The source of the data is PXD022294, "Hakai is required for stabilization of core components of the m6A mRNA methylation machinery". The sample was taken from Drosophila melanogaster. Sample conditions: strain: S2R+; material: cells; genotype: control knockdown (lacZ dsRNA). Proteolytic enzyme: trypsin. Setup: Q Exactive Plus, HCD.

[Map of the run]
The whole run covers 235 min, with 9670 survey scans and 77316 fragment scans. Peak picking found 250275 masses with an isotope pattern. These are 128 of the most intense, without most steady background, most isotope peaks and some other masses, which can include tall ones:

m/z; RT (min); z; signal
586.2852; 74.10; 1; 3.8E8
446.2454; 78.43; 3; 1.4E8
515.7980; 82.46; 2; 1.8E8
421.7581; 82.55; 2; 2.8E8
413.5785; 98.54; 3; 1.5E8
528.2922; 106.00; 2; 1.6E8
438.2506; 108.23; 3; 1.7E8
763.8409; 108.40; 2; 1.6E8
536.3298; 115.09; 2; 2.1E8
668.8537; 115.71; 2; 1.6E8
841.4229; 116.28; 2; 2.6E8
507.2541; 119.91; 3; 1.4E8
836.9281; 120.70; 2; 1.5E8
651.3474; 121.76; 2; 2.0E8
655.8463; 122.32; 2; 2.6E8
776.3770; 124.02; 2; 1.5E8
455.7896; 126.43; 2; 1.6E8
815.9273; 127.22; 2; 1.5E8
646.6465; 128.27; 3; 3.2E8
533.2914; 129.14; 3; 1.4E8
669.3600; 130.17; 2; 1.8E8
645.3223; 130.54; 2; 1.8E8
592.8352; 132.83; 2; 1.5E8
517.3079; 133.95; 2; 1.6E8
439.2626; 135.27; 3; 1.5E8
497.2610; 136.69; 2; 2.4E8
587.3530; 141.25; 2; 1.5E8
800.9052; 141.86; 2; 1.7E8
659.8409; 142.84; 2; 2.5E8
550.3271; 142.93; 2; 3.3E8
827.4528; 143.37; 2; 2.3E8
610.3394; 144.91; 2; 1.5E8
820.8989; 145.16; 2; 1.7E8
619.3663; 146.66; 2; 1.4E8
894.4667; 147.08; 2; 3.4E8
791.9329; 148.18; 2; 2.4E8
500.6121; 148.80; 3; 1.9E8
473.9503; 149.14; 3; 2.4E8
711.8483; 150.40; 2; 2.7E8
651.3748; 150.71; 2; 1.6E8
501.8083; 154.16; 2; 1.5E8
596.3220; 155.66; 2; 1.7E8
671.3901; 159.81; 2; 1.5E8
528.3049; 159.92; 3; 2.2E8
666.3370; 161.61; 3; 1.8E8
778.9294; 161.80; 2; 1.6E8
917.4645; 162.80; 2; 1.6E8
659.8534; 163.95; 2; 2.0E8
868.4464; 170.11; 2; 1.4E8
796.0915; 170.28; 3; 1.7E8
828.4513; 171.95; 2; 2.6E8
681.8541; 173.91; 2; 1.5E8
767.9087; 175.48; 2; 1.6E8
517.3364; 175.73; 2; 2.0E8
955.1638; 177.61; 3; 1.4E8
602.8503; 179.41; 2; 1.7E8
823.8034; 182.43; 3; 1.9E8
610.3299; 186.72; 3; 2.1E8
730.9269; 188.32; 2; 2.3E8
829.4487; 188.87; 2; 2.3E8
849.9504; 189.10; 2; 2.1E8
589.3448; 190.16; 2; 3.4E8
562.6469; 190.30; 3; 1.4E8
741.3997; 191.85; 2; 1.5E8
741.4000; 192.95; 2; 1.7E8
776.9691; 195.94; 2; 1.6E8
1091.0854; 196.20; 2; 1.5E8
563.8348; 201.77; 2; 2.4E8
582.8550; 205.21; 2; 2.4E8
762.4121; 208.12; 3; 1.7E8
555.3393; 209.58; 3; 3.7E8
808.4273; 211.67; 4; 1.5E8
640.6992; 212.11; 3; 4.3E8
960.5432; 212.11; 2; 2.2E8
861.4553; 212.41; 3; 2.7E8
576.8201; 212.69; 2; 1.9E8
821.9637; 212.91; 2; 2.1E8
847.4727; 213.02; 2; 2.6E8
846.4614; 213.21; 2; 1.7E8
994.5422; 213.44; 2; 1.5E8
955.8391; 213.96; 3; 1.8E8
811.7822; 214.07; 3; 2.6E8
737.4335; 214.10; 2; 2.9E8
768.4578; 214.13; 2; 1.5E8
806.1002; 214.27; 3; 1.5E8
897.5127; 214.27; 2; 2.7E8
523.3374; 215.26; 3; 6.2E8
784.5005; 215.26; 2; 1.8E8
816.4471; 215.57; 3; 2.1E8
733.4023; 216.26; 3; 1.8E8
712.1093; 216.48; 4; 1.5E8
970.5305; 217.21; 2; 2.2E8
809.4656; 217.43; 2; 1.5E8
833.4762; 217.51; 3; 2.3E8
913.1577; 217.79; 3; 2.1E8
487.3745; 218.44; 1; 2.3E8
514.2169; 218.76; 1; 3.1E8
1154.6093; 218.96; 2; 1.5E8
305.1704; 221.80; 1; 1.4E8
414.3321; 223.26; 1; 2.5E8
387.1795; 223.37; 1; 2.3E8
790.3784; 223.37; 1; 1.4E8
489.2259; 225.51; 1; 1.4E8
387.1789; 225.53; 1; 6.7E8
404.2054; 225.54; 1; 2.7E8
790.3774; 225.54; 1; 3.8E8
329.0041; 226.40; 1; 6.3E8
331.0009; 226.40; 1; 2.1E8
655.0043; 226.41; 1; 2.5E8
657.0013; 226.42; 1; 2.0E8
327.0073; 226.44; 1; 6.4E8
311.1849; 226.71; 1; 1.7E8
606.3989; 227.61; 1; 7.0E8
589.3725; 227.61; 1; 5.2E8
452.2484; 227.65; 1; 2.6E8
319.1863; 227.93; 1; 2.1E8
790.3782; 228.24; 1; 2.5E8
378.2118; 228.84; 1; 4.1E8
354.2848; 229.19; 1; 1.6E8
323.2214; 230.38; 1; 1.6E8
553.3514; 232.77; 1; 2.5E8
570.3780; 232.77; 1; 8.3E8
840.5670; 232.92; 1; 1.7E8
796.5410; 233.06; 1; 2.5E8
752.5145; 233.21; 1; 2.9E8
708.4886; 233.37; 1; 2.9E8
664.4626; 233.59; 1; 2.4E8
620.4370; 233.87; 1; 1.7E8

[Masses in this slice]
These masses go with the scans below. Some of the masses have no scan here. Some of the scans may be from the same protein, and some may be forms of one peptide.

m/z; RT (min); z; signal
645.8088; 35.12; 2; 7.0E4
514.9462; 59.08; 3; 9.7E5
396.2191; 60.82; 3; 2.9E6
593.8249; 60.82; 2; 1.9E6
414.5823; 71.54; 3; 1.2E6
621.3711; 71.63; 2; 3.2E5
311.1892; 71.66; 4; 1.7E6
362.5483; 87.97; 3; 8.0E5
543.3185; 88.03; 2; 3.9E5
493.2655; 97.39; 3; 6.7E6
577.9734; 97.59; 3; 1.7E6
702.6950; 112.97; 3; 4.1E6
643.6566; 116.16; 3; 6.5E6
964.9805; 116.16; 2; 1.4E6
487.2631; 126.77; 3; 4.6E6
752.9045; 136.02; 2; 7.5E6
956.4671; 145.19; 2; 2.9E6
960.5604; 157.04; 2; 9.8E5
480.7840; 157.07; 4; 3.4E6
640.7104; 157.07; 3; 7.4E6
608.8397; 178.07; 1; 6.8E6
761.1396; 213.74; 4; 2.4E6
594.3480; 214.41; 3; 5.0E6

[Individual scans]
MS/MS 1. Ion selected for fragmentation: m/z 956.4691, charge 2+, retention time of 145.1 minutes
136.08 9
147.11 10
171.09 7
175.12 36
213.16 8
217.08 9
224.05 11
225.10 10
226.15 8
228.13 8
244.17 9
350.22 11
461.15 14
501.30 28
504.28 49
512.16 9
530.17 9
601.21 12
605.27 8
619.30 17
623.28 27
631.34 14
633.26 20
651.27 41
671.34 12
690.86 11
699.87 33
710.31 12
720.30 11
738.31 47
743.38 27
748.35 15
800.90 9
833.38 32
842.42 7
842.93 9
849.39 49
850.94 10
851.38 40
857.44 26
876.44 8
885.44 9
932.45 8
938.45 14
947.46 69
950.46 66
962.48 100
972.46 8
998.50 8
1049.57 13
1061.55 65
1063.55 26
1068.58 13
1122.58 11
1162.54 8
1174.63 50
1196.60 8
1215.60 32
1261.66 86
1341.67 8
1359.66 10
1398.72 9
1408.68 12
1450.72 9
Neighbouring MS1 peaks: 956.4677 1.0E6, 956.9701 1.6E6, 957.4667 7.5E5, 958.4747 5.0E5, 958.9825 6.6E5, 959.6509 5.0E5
Match: [Gln->pyro-Glu]-QVTDSHSLVLTEDSLER 99%
Peak annotations: y1 175.12, y4 504.28, y5 619.30, y6 748.35, y7 849.39, y8 962.48, y9 1061.55, y10 1174.63, y11 1261.66, y11^2 631.34, y12 1398.72, y12^2 699.87, y13^2 743.38, y14^2 800.90, b6 651.27, b7 738.31, b8 851.38, b9 950.46, b10 1063.55, y12-18^2 690.86, y15-18^2 842.42, b6-18 633.26, b7-18 720.30, b8-18 833.38, b9-18 932.45, a6 623.28, a7 710.31, parent-18^2 947.46, internal LV 213.16, internal TD 217.08, internal SH 225.10, y15-18^2+i 842.93

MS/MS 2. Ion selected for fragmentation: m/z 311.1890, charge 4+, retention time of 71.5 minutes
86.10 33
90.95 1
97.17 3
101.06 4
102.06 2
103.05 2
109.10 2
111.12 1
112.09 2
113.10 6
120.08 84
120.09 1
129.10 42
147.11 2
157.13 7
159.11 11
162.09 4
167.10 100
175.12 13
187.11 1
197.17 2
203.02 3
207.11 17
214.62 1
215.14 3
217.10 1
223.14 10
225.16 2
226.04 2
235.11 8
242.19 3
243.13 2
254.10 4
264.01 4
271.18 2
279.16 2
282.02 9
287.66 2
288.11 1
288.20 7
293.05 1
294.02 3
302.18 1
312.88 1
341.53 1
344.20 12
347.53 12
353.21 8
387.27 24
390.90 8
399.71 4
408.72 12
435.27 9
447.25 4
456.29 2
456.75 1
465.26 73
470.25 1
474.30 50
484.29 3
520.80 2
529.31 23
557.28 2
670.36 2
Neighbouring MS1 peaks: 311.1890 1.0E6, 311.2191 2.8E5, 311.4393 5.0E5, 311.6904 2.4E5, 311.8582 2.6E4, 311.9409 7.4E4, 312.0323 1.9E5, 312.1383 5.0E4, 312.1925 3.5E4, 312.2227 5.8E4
Match: ALKLELENRR 99%
Peak annotations: y1 175.12, y3^2 223.14, y4^2 287.66, y5^2 344.20, y6^2 408.72, y7^2 465.26, y8^2 529.31, y8^3 353.21, y9^3 390.90, y3-17^2 214.62, y4-17 557.28, y5-17 670.36, y6-18^2 399.71, y7-17^2 456.75, y8-17^2 520.80, a2 157.13, immonium L/I 86.10, immonium E 102.06, immonium R-17 112.09

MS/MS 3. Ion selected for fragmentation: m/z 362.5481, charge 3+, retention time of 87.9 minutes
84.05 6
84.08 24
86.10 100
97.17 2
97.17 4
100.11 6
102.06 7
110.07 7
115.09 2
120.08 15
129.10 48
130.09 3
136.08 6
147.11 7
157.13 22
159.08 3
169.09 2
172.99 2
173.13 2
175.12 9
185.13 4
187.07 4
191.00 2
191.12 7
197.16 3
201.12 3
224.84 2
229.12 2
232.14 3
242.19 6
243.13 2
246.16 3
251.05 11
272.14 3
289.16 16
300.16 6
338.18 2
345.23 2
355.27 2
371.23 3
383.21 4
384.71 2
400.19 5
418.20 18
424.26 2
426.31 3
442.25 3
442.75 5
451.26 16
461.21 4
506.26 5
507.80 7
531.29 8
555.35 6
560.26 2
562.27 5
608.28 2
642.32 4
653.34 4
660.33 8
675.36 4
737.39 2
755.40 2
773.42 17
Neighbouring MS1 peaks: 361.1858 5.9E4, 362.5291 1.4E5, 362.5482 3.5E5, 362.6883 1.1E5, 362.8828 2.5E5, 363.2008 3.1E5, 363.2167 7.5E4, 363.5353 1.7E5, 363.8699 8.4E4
Match: ALKLELENR 99%
Peak annotations: y1 175.12, y2 289.16, y3 418.20, y4 531.29, y5 660.33, y6 773.42, y7^2 451.26, y8^2 507.80, b2 185.13, b4 426.31, b5 555.35, y2-17 272.14, y3-18 400.19, y5-18 642.32, y6-18 755.40, y7-18^2 442.25, y7-17^2 442.75, a2 157.13, internal LK 242.19, internal LE 243.13, internal LKL 355.27, internal KLE 371.23, immonium E-18 84.05, immonium K-17 84.08, immonium L/I 86.10, immonium E 102.06

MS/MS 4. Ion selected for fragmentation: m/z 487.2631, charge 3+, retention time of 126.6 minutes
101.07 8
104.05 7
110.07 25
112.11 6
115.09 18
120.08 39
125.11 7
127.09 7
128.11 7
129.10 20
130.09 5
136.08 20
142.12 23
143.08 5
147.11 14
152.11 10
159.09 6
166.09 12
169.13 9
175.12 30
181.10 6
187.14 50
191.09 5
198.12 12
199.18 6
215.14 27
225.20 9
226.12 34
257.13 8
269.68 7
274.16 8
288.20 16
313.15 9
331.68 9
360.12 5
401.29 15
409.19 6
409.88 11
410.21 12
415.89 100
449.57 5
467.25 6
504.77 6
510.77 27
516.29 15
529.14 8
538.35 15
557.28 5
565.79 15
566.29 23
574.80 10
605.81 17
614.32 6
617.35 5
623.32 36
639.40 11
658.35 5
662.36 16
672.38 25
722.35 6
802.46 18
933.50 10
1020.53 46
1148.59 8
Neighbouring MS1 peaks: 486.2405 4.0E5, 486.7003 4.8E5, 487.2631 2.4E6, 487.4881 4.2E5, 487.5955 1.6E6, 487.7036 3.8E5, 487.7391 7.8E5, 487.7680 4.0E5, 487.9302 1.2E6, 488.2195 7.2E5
Match: LTPQSMYTHILR 99%
Peak annotations: y1 175.12, y2 288.20, y3 401.29, y4 538.35, y4^2 269.68, y5 639.40, y6 802.46, y7 933.50, y7^2 467.25, y8 1020.53, y8^2 510.77, y9 1148.59, y9^2 574.80, y10^2 623.32, y10^3 415.89, y11^3 449.57, b2 215.14, y9-18^2 565.79, y9-17^2 566.29, y10-18^2 614.32, a2 187.14, internal PQ-28 198.12, internal PQ 226.12, internal PQS 313.15, immonium Q 101.07, immonium M 104.05, immonium H 110.07, immonium Y 136.08

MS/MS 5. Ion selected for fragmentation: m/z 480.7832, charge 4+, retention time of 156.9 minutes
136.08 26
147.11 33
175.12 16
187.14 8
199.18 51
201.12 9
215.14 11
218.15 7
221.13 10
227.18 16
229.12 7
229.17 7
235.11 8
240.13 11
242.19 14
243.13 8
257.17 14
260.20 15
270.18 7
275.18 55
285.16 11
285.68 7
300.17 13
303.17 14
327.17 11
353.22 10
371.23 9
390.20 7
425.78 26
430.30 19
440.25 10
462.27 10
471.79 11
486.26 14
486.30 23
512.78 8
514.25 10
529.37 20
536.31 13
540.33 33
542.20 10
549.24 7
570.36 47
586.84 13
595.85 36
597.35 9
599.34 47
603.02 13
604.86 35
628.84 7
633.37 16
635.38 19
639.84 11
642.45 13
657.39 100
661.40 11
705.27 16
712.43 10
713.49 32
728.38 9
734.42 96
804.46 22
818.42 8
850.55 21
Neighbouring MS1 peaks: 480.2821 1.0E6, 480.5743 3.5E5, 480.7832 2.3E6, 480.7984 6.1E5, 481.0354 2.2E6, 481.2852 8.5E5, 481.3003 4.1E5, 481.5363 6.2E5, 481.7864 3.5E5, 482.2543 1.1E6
Match: IKELDLETQHAIVGLIK 99%
Peak annotations: y1 147.11, y2 260.20, y3^2 187.14, y4 430.30, y5 529.37, y6 642.45, y7 713.49, y8 850.55, y8^2 425.78, y10^2 540.33, y11^2 604.86, y12^2 661.40, y16^3 603.02, b2 242.19, b3 371.23, b5 599.34, b5^2 300.17, b6 712.43, b11^2 639.84, y11-18^2 595.85, b3-18 353.22, internal IVG 270.18, internal KELD 486.26

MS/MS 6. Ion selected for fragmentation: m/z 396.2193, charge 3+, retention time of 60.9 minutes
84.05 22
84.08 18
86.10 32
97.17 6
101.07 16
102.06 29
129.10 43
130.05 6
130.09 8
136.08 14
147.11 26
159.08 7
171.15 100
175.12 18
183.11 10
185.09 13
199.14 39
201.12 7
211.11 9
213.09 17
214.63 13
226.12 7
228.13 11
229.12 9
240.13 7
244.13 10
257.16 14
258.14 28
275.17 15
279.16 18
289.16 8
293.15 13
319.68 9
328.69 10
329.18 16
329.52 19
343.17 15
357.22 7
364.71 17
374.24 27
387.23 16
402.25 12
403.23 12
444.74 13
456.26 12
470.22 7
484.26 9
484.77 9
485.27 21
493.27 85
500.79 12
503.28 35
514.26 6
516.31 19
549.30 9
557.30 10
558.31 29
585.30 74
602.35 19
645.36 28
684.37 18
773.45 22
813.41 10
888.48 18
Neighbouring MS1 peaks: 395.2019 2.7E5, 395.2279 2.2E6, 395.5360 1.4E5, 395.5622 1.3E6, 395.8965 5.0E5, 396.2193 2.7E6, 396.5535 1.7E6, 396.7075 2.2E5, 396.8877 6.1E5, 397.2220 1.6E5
Match: ADRLEVEVQK 99%
Peak annotations: y1 147.11, y2 275.17, y3 374.24, y4 503.28, y5 602.35, y8^2 500.79, y9^2 558.31, b3 343.17, b4 456.26, b5 585.30, b5^2 293.15, b6 684.37, b7 813.41, y1-18 129.10, y1-17 130.09, y2-18 257.16, y2-17 258.14, y4-18 485.27, y9-18^2 549.30, a2 159.08, a5 557.30, internal DRLE 514.26, immonium E-18 84.05, immonium K-17 84.08, immonium L/I 86.10, immonium Q 101.07, immonium E 102.06

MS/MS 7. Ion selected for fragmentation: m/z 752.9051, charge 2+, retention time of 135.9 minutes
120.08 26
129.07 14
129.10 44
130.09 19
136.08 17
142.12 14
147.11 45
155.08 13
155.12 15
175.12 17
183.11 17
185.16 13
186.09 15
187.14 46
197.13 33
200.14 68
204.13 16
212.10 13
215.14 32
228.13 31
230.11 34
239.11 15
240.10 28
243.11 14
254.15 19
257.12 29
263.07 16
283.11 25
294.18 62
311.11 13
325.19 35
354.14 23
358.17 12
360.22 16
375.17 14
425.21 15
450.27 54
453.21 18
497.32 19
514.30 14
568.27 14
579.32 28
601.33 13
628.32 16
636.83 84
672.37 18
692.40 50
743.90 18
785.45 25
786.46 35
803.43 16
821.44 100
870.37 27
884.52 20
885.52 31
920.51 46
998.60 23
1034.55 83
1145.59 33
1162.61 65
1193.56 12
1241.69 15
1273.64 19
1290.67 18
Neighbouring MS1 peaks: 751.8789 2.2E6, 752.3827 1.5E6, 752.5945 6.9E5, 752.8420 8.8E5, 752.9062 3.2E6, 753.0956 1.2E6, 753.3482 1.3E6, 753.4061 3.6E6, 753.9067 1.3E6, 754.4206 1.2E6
Match: LTQQNVELEGVFK 99%
Peak annotations: y1 147.11, y2 294.18, y4 450.27, y5 579.32, y6 692.40, y7 821.44, y8 920.51, y9 1034.55, y10 1162.61, y11 1290.67, b2 215.14, y1-18 129.10, y1-17 130.09, y7-18 803.43, y10-17 1145.59, y11-17 1273.64, y11-18^2 636.83, b2-18 197.13, b3-18 325.19, b5-17 568.27, a2 187.14, parent-18^2 743.90, internal TQ-18 212.10, internal TQ 230.11, internal QN 243.11, internal QQ 257.12, internal TQQ 358.17, immonium F 120.08

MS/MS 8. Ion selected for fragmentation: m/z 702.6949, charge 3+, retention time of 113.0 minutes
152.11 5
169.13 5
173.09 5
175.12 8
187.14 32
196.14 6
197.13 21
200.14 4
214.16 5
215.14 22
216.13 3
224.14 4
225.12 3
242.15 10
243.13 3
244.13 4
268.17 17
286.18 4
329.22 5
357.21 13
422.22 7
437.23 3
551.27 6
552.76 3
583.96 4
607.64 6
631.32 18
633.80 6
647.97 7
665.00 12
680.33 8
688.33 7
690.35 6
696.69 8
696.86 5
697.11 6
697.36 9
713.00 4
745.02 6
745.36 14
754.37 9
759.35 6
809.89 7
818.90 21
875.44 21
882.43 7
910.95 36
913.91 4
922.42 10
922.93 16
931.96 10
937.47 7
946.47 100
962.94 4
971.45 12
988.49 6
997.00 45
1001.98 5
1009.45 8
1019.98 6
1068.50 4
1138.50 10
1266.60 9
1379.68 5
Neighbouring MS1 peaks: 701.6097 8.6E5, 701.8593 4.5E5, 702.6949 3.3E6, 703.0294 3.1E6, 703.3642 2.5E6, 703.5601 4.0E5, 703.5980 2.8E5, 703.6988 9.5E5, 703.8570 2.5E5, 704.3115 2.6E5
Match: LTAALEQLKESSFHESTSK 99%
Peak annotations: y4 422.22, y5 551.27, y6 688.33, y8 922.42, y9 1009.45, y10 1138.50, y11 1266.60, y11^2 633.80, y12 1379.68, y12^2 690.35, y13^2 754.37, y14^2 818.90, y15^2 875.44, y16^2 910.95, y16^3 607.64, y17^2 946.47, y17^3 631.32, y18^2 997.00, y18^3 665.00, b2 215.14, b3 286.18, b4 357.21, y2-18 216.13, y13-18^2 745.36, y14-18^2 809.89, y17-18^2 937.47, y18-17^2 988.49, b2-18 197.13, b3-18 268.17, a2 187.14, a4 329.22, parent-18^3 696.69, internal TA 173.09, internal QL-28 214.16, internal LE-18 225.12, internal QL 242.15, internal LE 243.13, internal TAA 244.13

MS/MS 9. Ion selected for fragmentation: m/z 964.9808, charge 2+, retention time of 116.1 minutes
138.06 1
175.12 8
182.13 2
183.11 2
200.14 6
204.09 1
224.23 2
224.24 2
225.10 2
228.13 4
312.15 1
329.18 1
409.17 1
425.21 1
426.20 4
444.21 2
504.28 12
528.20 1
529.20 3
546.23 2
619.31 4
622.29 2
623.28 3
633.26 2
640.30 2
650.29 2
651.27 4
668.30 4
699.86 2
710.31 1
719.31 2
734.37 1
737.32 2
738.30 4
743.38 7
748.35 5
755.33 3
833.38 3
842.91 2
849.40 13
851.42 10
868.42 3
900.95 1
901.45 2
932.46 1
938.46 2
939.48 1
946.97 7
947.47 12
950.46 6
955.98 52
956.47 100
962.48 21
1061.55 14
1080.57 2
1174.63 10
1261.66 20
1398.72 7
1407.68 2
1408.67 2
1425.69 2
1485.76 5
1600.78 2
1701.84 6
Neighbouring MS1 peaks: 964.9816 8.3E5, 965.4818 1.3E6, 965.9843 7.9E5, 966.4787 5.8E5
Compared with scan 1, the neutral mass is about 17.02 Da heavier. The peaks in common include that scan's y7, y8, y9, y10, y11, y12, y12^2 and y13^2. Moved by the same mass: scan 1's b6 to 668.30, b7 to 755.33, b8 to 868.42, b10 to 1080.57.
Match: QVTDSHSLVLTEDSLER 99%
Peak annotations: y1 175.12, y4 504.28, y5 619.31, y6 748.35, y7 849.40, y8 962.48, y9 1061.55, y10 1174.63, y11 1261.66, y12 1398.72, y12^2 699.86, y13 1485.76, y13^2 743.38, y14 1600.78, y15 1701.84, y15^2 851.42, y16^2 900.95, b2 228.13, b3 329.18, b4 444.21, b6 668.30, b7 755.33, b8 868.42, b10 1080.57, b13 1425.69, y13-18^2 734.37, y15-17^2 842.91, b3-17 312.15, b4-18 426.20, b6-18 650.29, b6-17 651.27, b7-18 737.32, b7-17 738.30, b9-17 950.46, b13-18 1407.68, b13-17 1408.67, a2 200.14, a6 640.30, parent-18^2 955.98, parent-17^2 956.47, internal SH 225.10, internal SHSL 425.21, y16^2+i 901.45

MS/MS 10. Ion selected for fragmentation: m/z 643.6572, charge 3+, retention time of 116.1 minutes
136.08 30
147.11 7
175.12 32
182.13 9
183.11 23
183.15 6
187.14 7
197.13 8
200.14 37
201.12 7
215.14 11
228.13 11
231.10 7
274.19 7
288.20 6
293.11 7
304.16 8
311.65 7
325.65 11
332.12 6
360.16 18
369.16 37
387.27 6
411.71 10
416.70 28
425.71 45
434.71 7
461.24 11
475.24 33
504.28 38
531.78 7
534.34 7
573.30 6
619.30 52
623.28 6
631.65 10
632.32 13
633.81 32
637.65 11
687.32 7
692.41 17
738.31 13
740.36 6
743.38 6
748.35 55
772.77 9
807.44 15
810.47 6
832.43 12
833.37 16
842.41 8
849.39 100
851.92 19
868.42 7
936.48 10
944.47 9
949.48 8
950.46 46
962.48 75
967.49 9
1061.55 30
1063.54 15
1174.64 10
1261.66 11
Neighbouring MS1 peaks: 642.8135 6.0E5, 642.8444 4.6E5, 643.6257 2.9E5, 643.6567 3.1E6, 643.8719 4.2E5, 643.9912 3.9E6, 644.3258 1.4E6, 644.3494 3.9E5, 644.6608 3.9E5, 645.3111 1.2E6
The same neutral mass as scan 9, in a different charge state and at about the same time. Shared peaks include scan 9's y5, y6, y7, y8, y9, y10, y11 and y13^2.
Match: QVTDSHSLVLTEDSLER 99%
Peak annotations: y1 175.12, y2 304.16, y4 504.28, y5 619.30, y6 748.35, y7 849.39, y8 962.48, y9 1061.55, y10 1174.64, y11 1261.66, y13^2 743.38, b2 228.13, b8 868.42, b8^2 434.71, b9 967.49, y8-18 944.47, y15-18^2 842.41, b6-18^2 325.65, b7-17 738.31, b7-18^2 369.16, b8-18^2 425.71, b9-18 949.48, b9-17 950.46, b9-18^2 475.24, b10-17 1063.54, b10-18^2 531.78, a2 200.14, parent-18^3 637.65, internal VT-18 183.11, internal LT-28 187.14, internal LT-18 197.13, internal VT 201.12, internal LT 215.14, internal TE 231.10

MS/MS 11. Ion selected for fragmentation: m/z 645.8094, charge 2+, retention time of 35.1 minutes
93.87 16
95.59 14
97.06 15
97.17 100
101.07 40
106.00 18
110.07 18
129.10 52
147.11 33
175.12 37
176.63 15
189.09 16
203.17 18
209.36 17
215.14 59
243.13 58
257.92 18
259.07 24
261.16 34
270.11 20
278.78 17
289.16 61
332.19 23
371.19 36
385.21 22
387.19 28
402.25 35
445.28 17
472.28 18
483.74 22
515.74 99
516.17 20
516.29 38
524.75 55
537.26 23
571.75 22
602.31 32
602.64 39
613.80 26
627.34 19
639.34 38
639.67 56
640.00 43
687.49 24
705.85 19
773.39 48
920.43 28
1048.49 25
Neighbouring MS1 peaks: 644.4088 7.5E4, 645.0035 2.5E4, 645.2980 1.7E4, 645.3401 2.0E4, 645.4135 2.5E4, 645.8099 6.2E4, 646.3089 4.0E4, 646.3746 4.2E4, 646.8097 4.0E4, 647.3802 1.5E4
Match: IEQM[Oxidation]QENINR 99%
Peak annotations: y1 175.12, y2 289.16, y3 402.25, y4 516.29, y6 773.39, y7 920.43, y8 1048.49, y8^2 524.75, b2 243.13, b3 371.19, y8-18^2 515.74, a2 215.14, immonium Q 101.07

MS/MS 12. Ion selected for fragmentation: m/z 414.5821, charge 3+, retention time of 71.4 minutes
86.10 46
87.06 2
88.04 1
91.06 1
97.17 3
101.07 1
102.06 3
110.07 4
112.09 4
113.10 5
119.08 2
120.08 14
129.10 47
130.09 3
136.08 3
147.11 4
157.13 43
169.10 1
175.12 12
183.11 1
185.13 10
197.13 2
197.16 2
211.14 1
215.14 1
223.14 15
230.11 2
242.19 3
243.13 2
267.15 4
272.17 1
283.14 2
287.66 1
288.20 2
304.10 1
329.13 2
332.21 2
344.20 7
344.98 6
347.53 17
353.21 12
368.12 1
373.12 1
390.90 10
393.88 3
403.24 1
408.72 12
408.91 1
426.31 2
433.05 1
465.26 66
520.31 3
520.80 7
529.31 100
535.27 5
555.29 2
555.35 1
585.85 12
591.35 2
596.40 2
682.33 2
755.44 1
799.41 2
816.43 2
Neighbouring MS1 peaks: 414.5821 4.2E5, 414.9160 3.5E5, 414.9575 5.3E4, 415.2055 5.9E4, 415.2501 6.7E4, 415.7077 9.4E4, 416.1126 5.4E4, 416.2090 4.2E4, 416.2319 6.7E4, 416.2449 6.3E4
The same neutral mass as scan 2, in a different charge state and at about the same time. The peaks in common include scan 2's y3^2, y4^2, y5^2, y6^2, y7^2, y8^2, y8^3 and y9^3.
Match: ALKLELENRR 99%
Peak annotations: y1 175.12, y3^2 223.14, y4^2 287.66, y5^2 344.20, y6 816.43, y6^2 408.72, y7^2 465.26, y8^2 529.31, y8^3 353.21, y9^2 585.85, y9^3 390.90, b2 185.13, b4 426.31, b5 555.35, y6-17 799.41, y8-18^2 520.31, y8-17^2 520.80, a2 157.13, parent-17^3 408.91, internal LE-28 215.14, internal LK 242.19, internal LE 243.13, immonium L/I 86.10, immonium N 87.06, immonium E 102.06, immonium R-17 112.09

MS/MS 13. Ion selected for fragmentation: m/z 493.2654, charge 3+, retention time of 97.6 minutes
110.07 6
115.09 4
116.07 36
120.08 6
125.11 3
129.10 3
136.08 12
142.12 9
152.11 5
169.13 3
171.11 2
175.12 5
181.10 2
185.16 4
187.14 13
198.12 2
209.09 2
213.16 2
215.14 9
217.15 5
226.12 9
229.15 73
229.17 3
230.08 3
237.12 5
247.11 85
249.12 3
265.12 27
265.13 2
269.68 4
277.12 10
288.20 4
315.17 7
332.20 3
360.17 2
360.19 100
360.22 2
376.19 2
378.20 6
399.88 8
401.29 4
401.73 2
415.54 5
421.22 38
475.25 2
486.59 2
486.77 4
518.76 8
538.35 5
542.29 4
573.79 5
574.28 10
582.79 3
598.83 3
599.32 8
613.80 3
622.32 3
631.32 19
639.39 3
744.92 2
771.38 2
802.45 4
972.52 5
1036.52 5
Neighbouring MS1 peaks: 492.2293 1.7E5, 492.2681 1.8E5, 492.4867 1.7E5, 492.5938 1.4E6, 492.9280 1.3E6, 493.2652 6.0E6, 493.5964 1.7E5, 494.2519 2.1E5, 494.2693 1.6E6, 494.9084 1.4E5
Match: LTPQSM[Oxidation]YTHILR picked at isotope +2 90%
Peak annotations: y1 175.12, y2 288.20, y3 401.29, y4 538.35, y4^2 269.68, y5 639.39, y6 802.45, y6^2 401.73, y7^2 475.25, y8 1036.52, y8^2 518.76, y9^2 582.79, y10^2 631.32, y10^3 421.22, b2 215.14, y8-64 972.52, y8-64^2 486.77, y9-18^2 573.79, y9-17^2 574.28, y10-64^2 599.32, y10-18^2 622.32, a2 187.14, parent-18^3 486.59, immonium H 110.07, immonium Y 136.08

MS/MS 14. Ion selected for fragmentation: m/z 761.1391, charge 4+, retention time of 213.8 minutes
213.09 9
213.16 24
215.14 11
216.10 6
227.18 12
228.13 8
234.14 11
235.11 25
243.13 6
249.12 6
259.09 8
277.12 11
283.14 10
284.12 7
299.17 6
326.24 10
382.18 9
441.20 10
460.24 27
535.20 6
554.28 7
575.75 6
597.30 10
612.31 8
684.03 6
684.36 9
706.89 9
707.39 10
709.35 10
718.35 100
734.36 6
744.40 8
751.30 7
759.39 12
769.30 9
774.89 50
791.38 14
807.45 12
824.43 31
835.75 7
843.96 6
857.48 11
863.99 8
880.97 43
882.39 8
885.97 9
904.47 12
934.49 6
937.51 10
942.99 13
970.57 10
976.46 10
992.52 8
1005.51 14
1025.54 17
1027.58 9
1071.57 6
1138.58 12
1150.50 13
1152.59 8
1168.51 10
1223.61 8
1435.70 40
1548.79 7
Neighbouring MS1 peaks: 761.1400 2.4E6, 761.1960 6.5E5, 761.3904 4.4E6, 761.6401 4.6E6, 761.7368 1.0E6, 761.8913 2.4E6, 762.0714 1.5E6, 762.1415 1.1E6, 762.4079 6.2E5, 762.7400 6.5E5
Match: SFFEEELGQTILVLPDAFTLGHHPESK 99%
Peak annotations: y2 234.14, y4 460.24, y5 597.30, y6 734.36, y7 791.38, y8 904.47, y9 1005.51, y10 1152.59, y11 1223.61, y11^2 612.31, y13 1435.70, y13^2 718.35, y14 1548.79, y14^2 774.89, y15^2 824.43, y16^2 880.97, y17^2 937.51, b2 235.11, b3 382.18, b6 769.30, b7 882.39, b10 1168.51, y13-18^2 709.35, y20-18^2 1071.57, b6-18 751.30, b10-18 1150.50, internal PD 213.09, internal LV 213.16, internal TI 215.14, internal IL 227.18, internal EL 243.13, internal FT 249.12, internal EE 259.09, internal FE 277.12, internal PDA 284.12, internal LGQ 299.17, internal ILV 326.24, internal FEEE 535.20

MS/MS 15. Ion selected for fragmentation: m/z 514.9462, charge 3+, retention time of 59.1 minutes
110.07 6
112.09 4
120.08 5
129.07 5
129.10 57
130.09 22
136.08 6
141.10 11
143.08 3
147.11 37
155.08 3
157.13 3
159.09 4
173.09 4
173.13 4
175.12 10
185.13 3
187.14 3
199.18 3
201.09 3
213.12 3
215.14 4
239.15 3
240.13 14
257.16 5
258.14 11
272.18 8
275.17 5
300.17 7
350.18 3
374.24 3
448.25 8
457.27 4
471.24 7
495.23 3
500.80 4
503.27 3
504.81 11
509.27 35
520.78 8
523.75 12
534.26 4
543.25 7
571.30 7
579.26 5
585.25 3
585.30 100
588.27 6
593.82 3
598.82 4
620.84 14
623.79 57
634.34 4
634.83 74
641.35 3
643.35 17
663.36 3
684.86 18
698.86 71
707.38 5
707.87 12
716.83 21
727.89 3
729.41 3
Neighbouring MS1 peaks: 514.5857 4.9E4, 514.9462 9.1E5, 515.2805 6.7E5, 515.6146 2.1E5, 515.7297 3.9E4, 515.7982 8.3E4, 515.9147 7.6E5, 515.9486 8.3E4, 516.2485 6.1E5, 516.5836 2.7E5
Compared with scan 6, this peptide measures about 356.18 Da heavier. The peaks in common include that scan's y1, y2, y3 and y8^2. Moved by the same mass, divided by the ion's charge: scan 6's b5^2 to 471.24 (b8^2 here).
Match: AERADRLEVEVQK 99%
Peak annotations: y1 147.11, y2 275.17, y3 374.24, y8^2 500.80, y10^2 593.82, y11^3 448.25, b2 201.09, b5 543.25, b6^2 350.18, b8^2 471.24, b9^2 520.78, b10^2 585.30, b11^2 634.83, b12^2 698.86, y1-18 129.10, y1-17 130.09, y2-18 257.16, y2-17 258.14, y11-17^2 663.36, y12-17^2 727.89, a2 173.09, parent-17^3 509.27, immonium R-17 112.09

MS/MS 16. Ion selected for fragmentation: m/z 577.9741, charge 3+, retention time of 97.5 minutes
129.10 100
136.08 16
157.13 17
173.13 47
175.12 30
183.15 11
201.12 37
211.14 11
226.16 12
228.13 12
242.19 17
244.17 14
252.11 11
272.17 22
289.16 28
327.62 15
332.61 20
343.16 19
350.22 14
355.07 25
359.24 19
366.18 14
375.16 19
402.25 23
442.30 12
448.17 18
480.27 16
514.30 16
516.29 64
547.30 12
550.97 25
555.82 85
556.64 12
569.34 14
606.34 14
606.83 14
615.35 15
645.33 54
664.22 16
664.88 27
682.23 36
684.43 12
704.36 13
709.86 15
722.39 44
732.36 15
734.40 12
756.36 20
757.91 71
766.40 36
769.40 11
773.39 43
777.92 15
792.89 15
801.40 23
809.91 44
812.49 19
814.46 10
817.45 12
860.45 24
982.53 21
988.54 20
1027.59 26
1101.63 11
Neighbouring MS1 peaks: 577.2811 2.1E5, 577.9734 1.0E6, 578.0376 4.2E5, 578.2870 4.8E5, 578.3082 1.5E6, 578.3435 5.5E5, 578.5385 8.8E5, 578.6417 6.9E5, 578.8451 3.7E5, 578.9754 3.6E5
Against scan 11, this peptide measures about 441.30 Da heavier. The peaks in common include scan 11's y1, y2, y3, y4 and y6. Shifted by that mass: scan 11's b2 to 684.43 (b6 here), b3 to 812.49 (b7 here).
Match: LSLKIEQM[Oxidation]QENINR 99%
Peak annotations: y1 175.12, y2 289.16, y3 402.25, y4 516.29, y5 645.33, y6 773.39, y11^2 709.86, y12^2 766.40, y13^2 809.91, b2 201.12, b4 442.30, b6 684.43, b7 812.49, b8^2 480.27, y6-17 756.36, y12-64^2 734.40, y13-64^2 777.92, y13-17^2 801.40, a2 173.13, parent-64^3 556.64
Another precursor seems to contribute: HM[Oxidation]YM[Oxidation]SLADVQIKKEEDIAR (4+), giving y3 359.24, b3 448.17, b5 682.23, y6 732.36, y7 860.45, y8 988.54, y9 1101.63

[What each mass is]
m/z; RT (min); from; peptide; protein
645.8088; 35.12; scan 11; IEQM[Oxidation]QENINR; Girdin
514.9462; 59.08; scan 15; AERADRLEVEVQK; Girdin
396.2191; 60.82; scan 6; ADRLEVEVQK; Girdin
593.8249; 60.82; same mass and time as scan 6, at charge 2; ADRLEVEVQK; Girdin
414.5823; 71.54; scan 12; ALKLELENRR; Girdin
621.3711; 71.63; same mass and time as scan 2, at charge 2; ALKLELENRR; Girdin
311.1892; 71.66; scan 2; ALKLELENRR; Girdin
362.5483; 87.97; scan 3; ALKLELENR; Girdin
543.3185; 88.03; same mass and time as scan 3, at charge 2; ALKLELENR; Girdin
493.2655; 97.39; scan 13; LTPQSM[Oxidation]YTHILR picked at isotope +2; Girdin
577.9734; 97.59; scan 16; LSLKIEQM[Oxidation]QENINR; Girdin
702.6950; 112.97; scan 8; LTAALEQLKESSFHESTSK; Girdin
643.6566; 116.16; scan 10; QVTDSHSLVLTEDSLER; Girdin
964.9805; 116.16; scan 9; QVTDSHSLVLTEDSLER; Girdin
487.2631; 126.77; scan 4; LTPQSMYTHILR; Girdin
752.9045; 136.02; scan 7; LTQQNVELEGVFK; Girdin
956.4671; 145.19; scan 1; [Gln->pyro-Glu]-QVTDSHSLVLTEDSLER; Girdin
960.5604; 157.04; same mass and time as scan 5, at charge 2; IKELDLETQHAIVGLIK; Girdin
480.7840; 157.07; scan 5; IKELDLETQHAIVGLIK; Girdin
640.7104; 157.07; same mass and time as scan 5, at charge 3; IKELDLETQHAIVGLIK; Girdin
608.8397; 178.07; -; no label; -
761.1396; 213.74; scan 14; SFFEEELGQTILVLPDAFTLGHHPESK; Girdin
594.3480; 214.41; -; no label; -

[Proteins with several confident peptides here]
- Scans 1, 2, 3, 4, 5, 6, 7, 8, 9, 10, 11, 12, 13, 14, 15 and 16: 12 peptides of Girdin, isoform A (Girdin, Q9VZT7). These scans cover residues 89-115, 145-190, 321-333, 460-488 and 499-525 of its 1381 residues.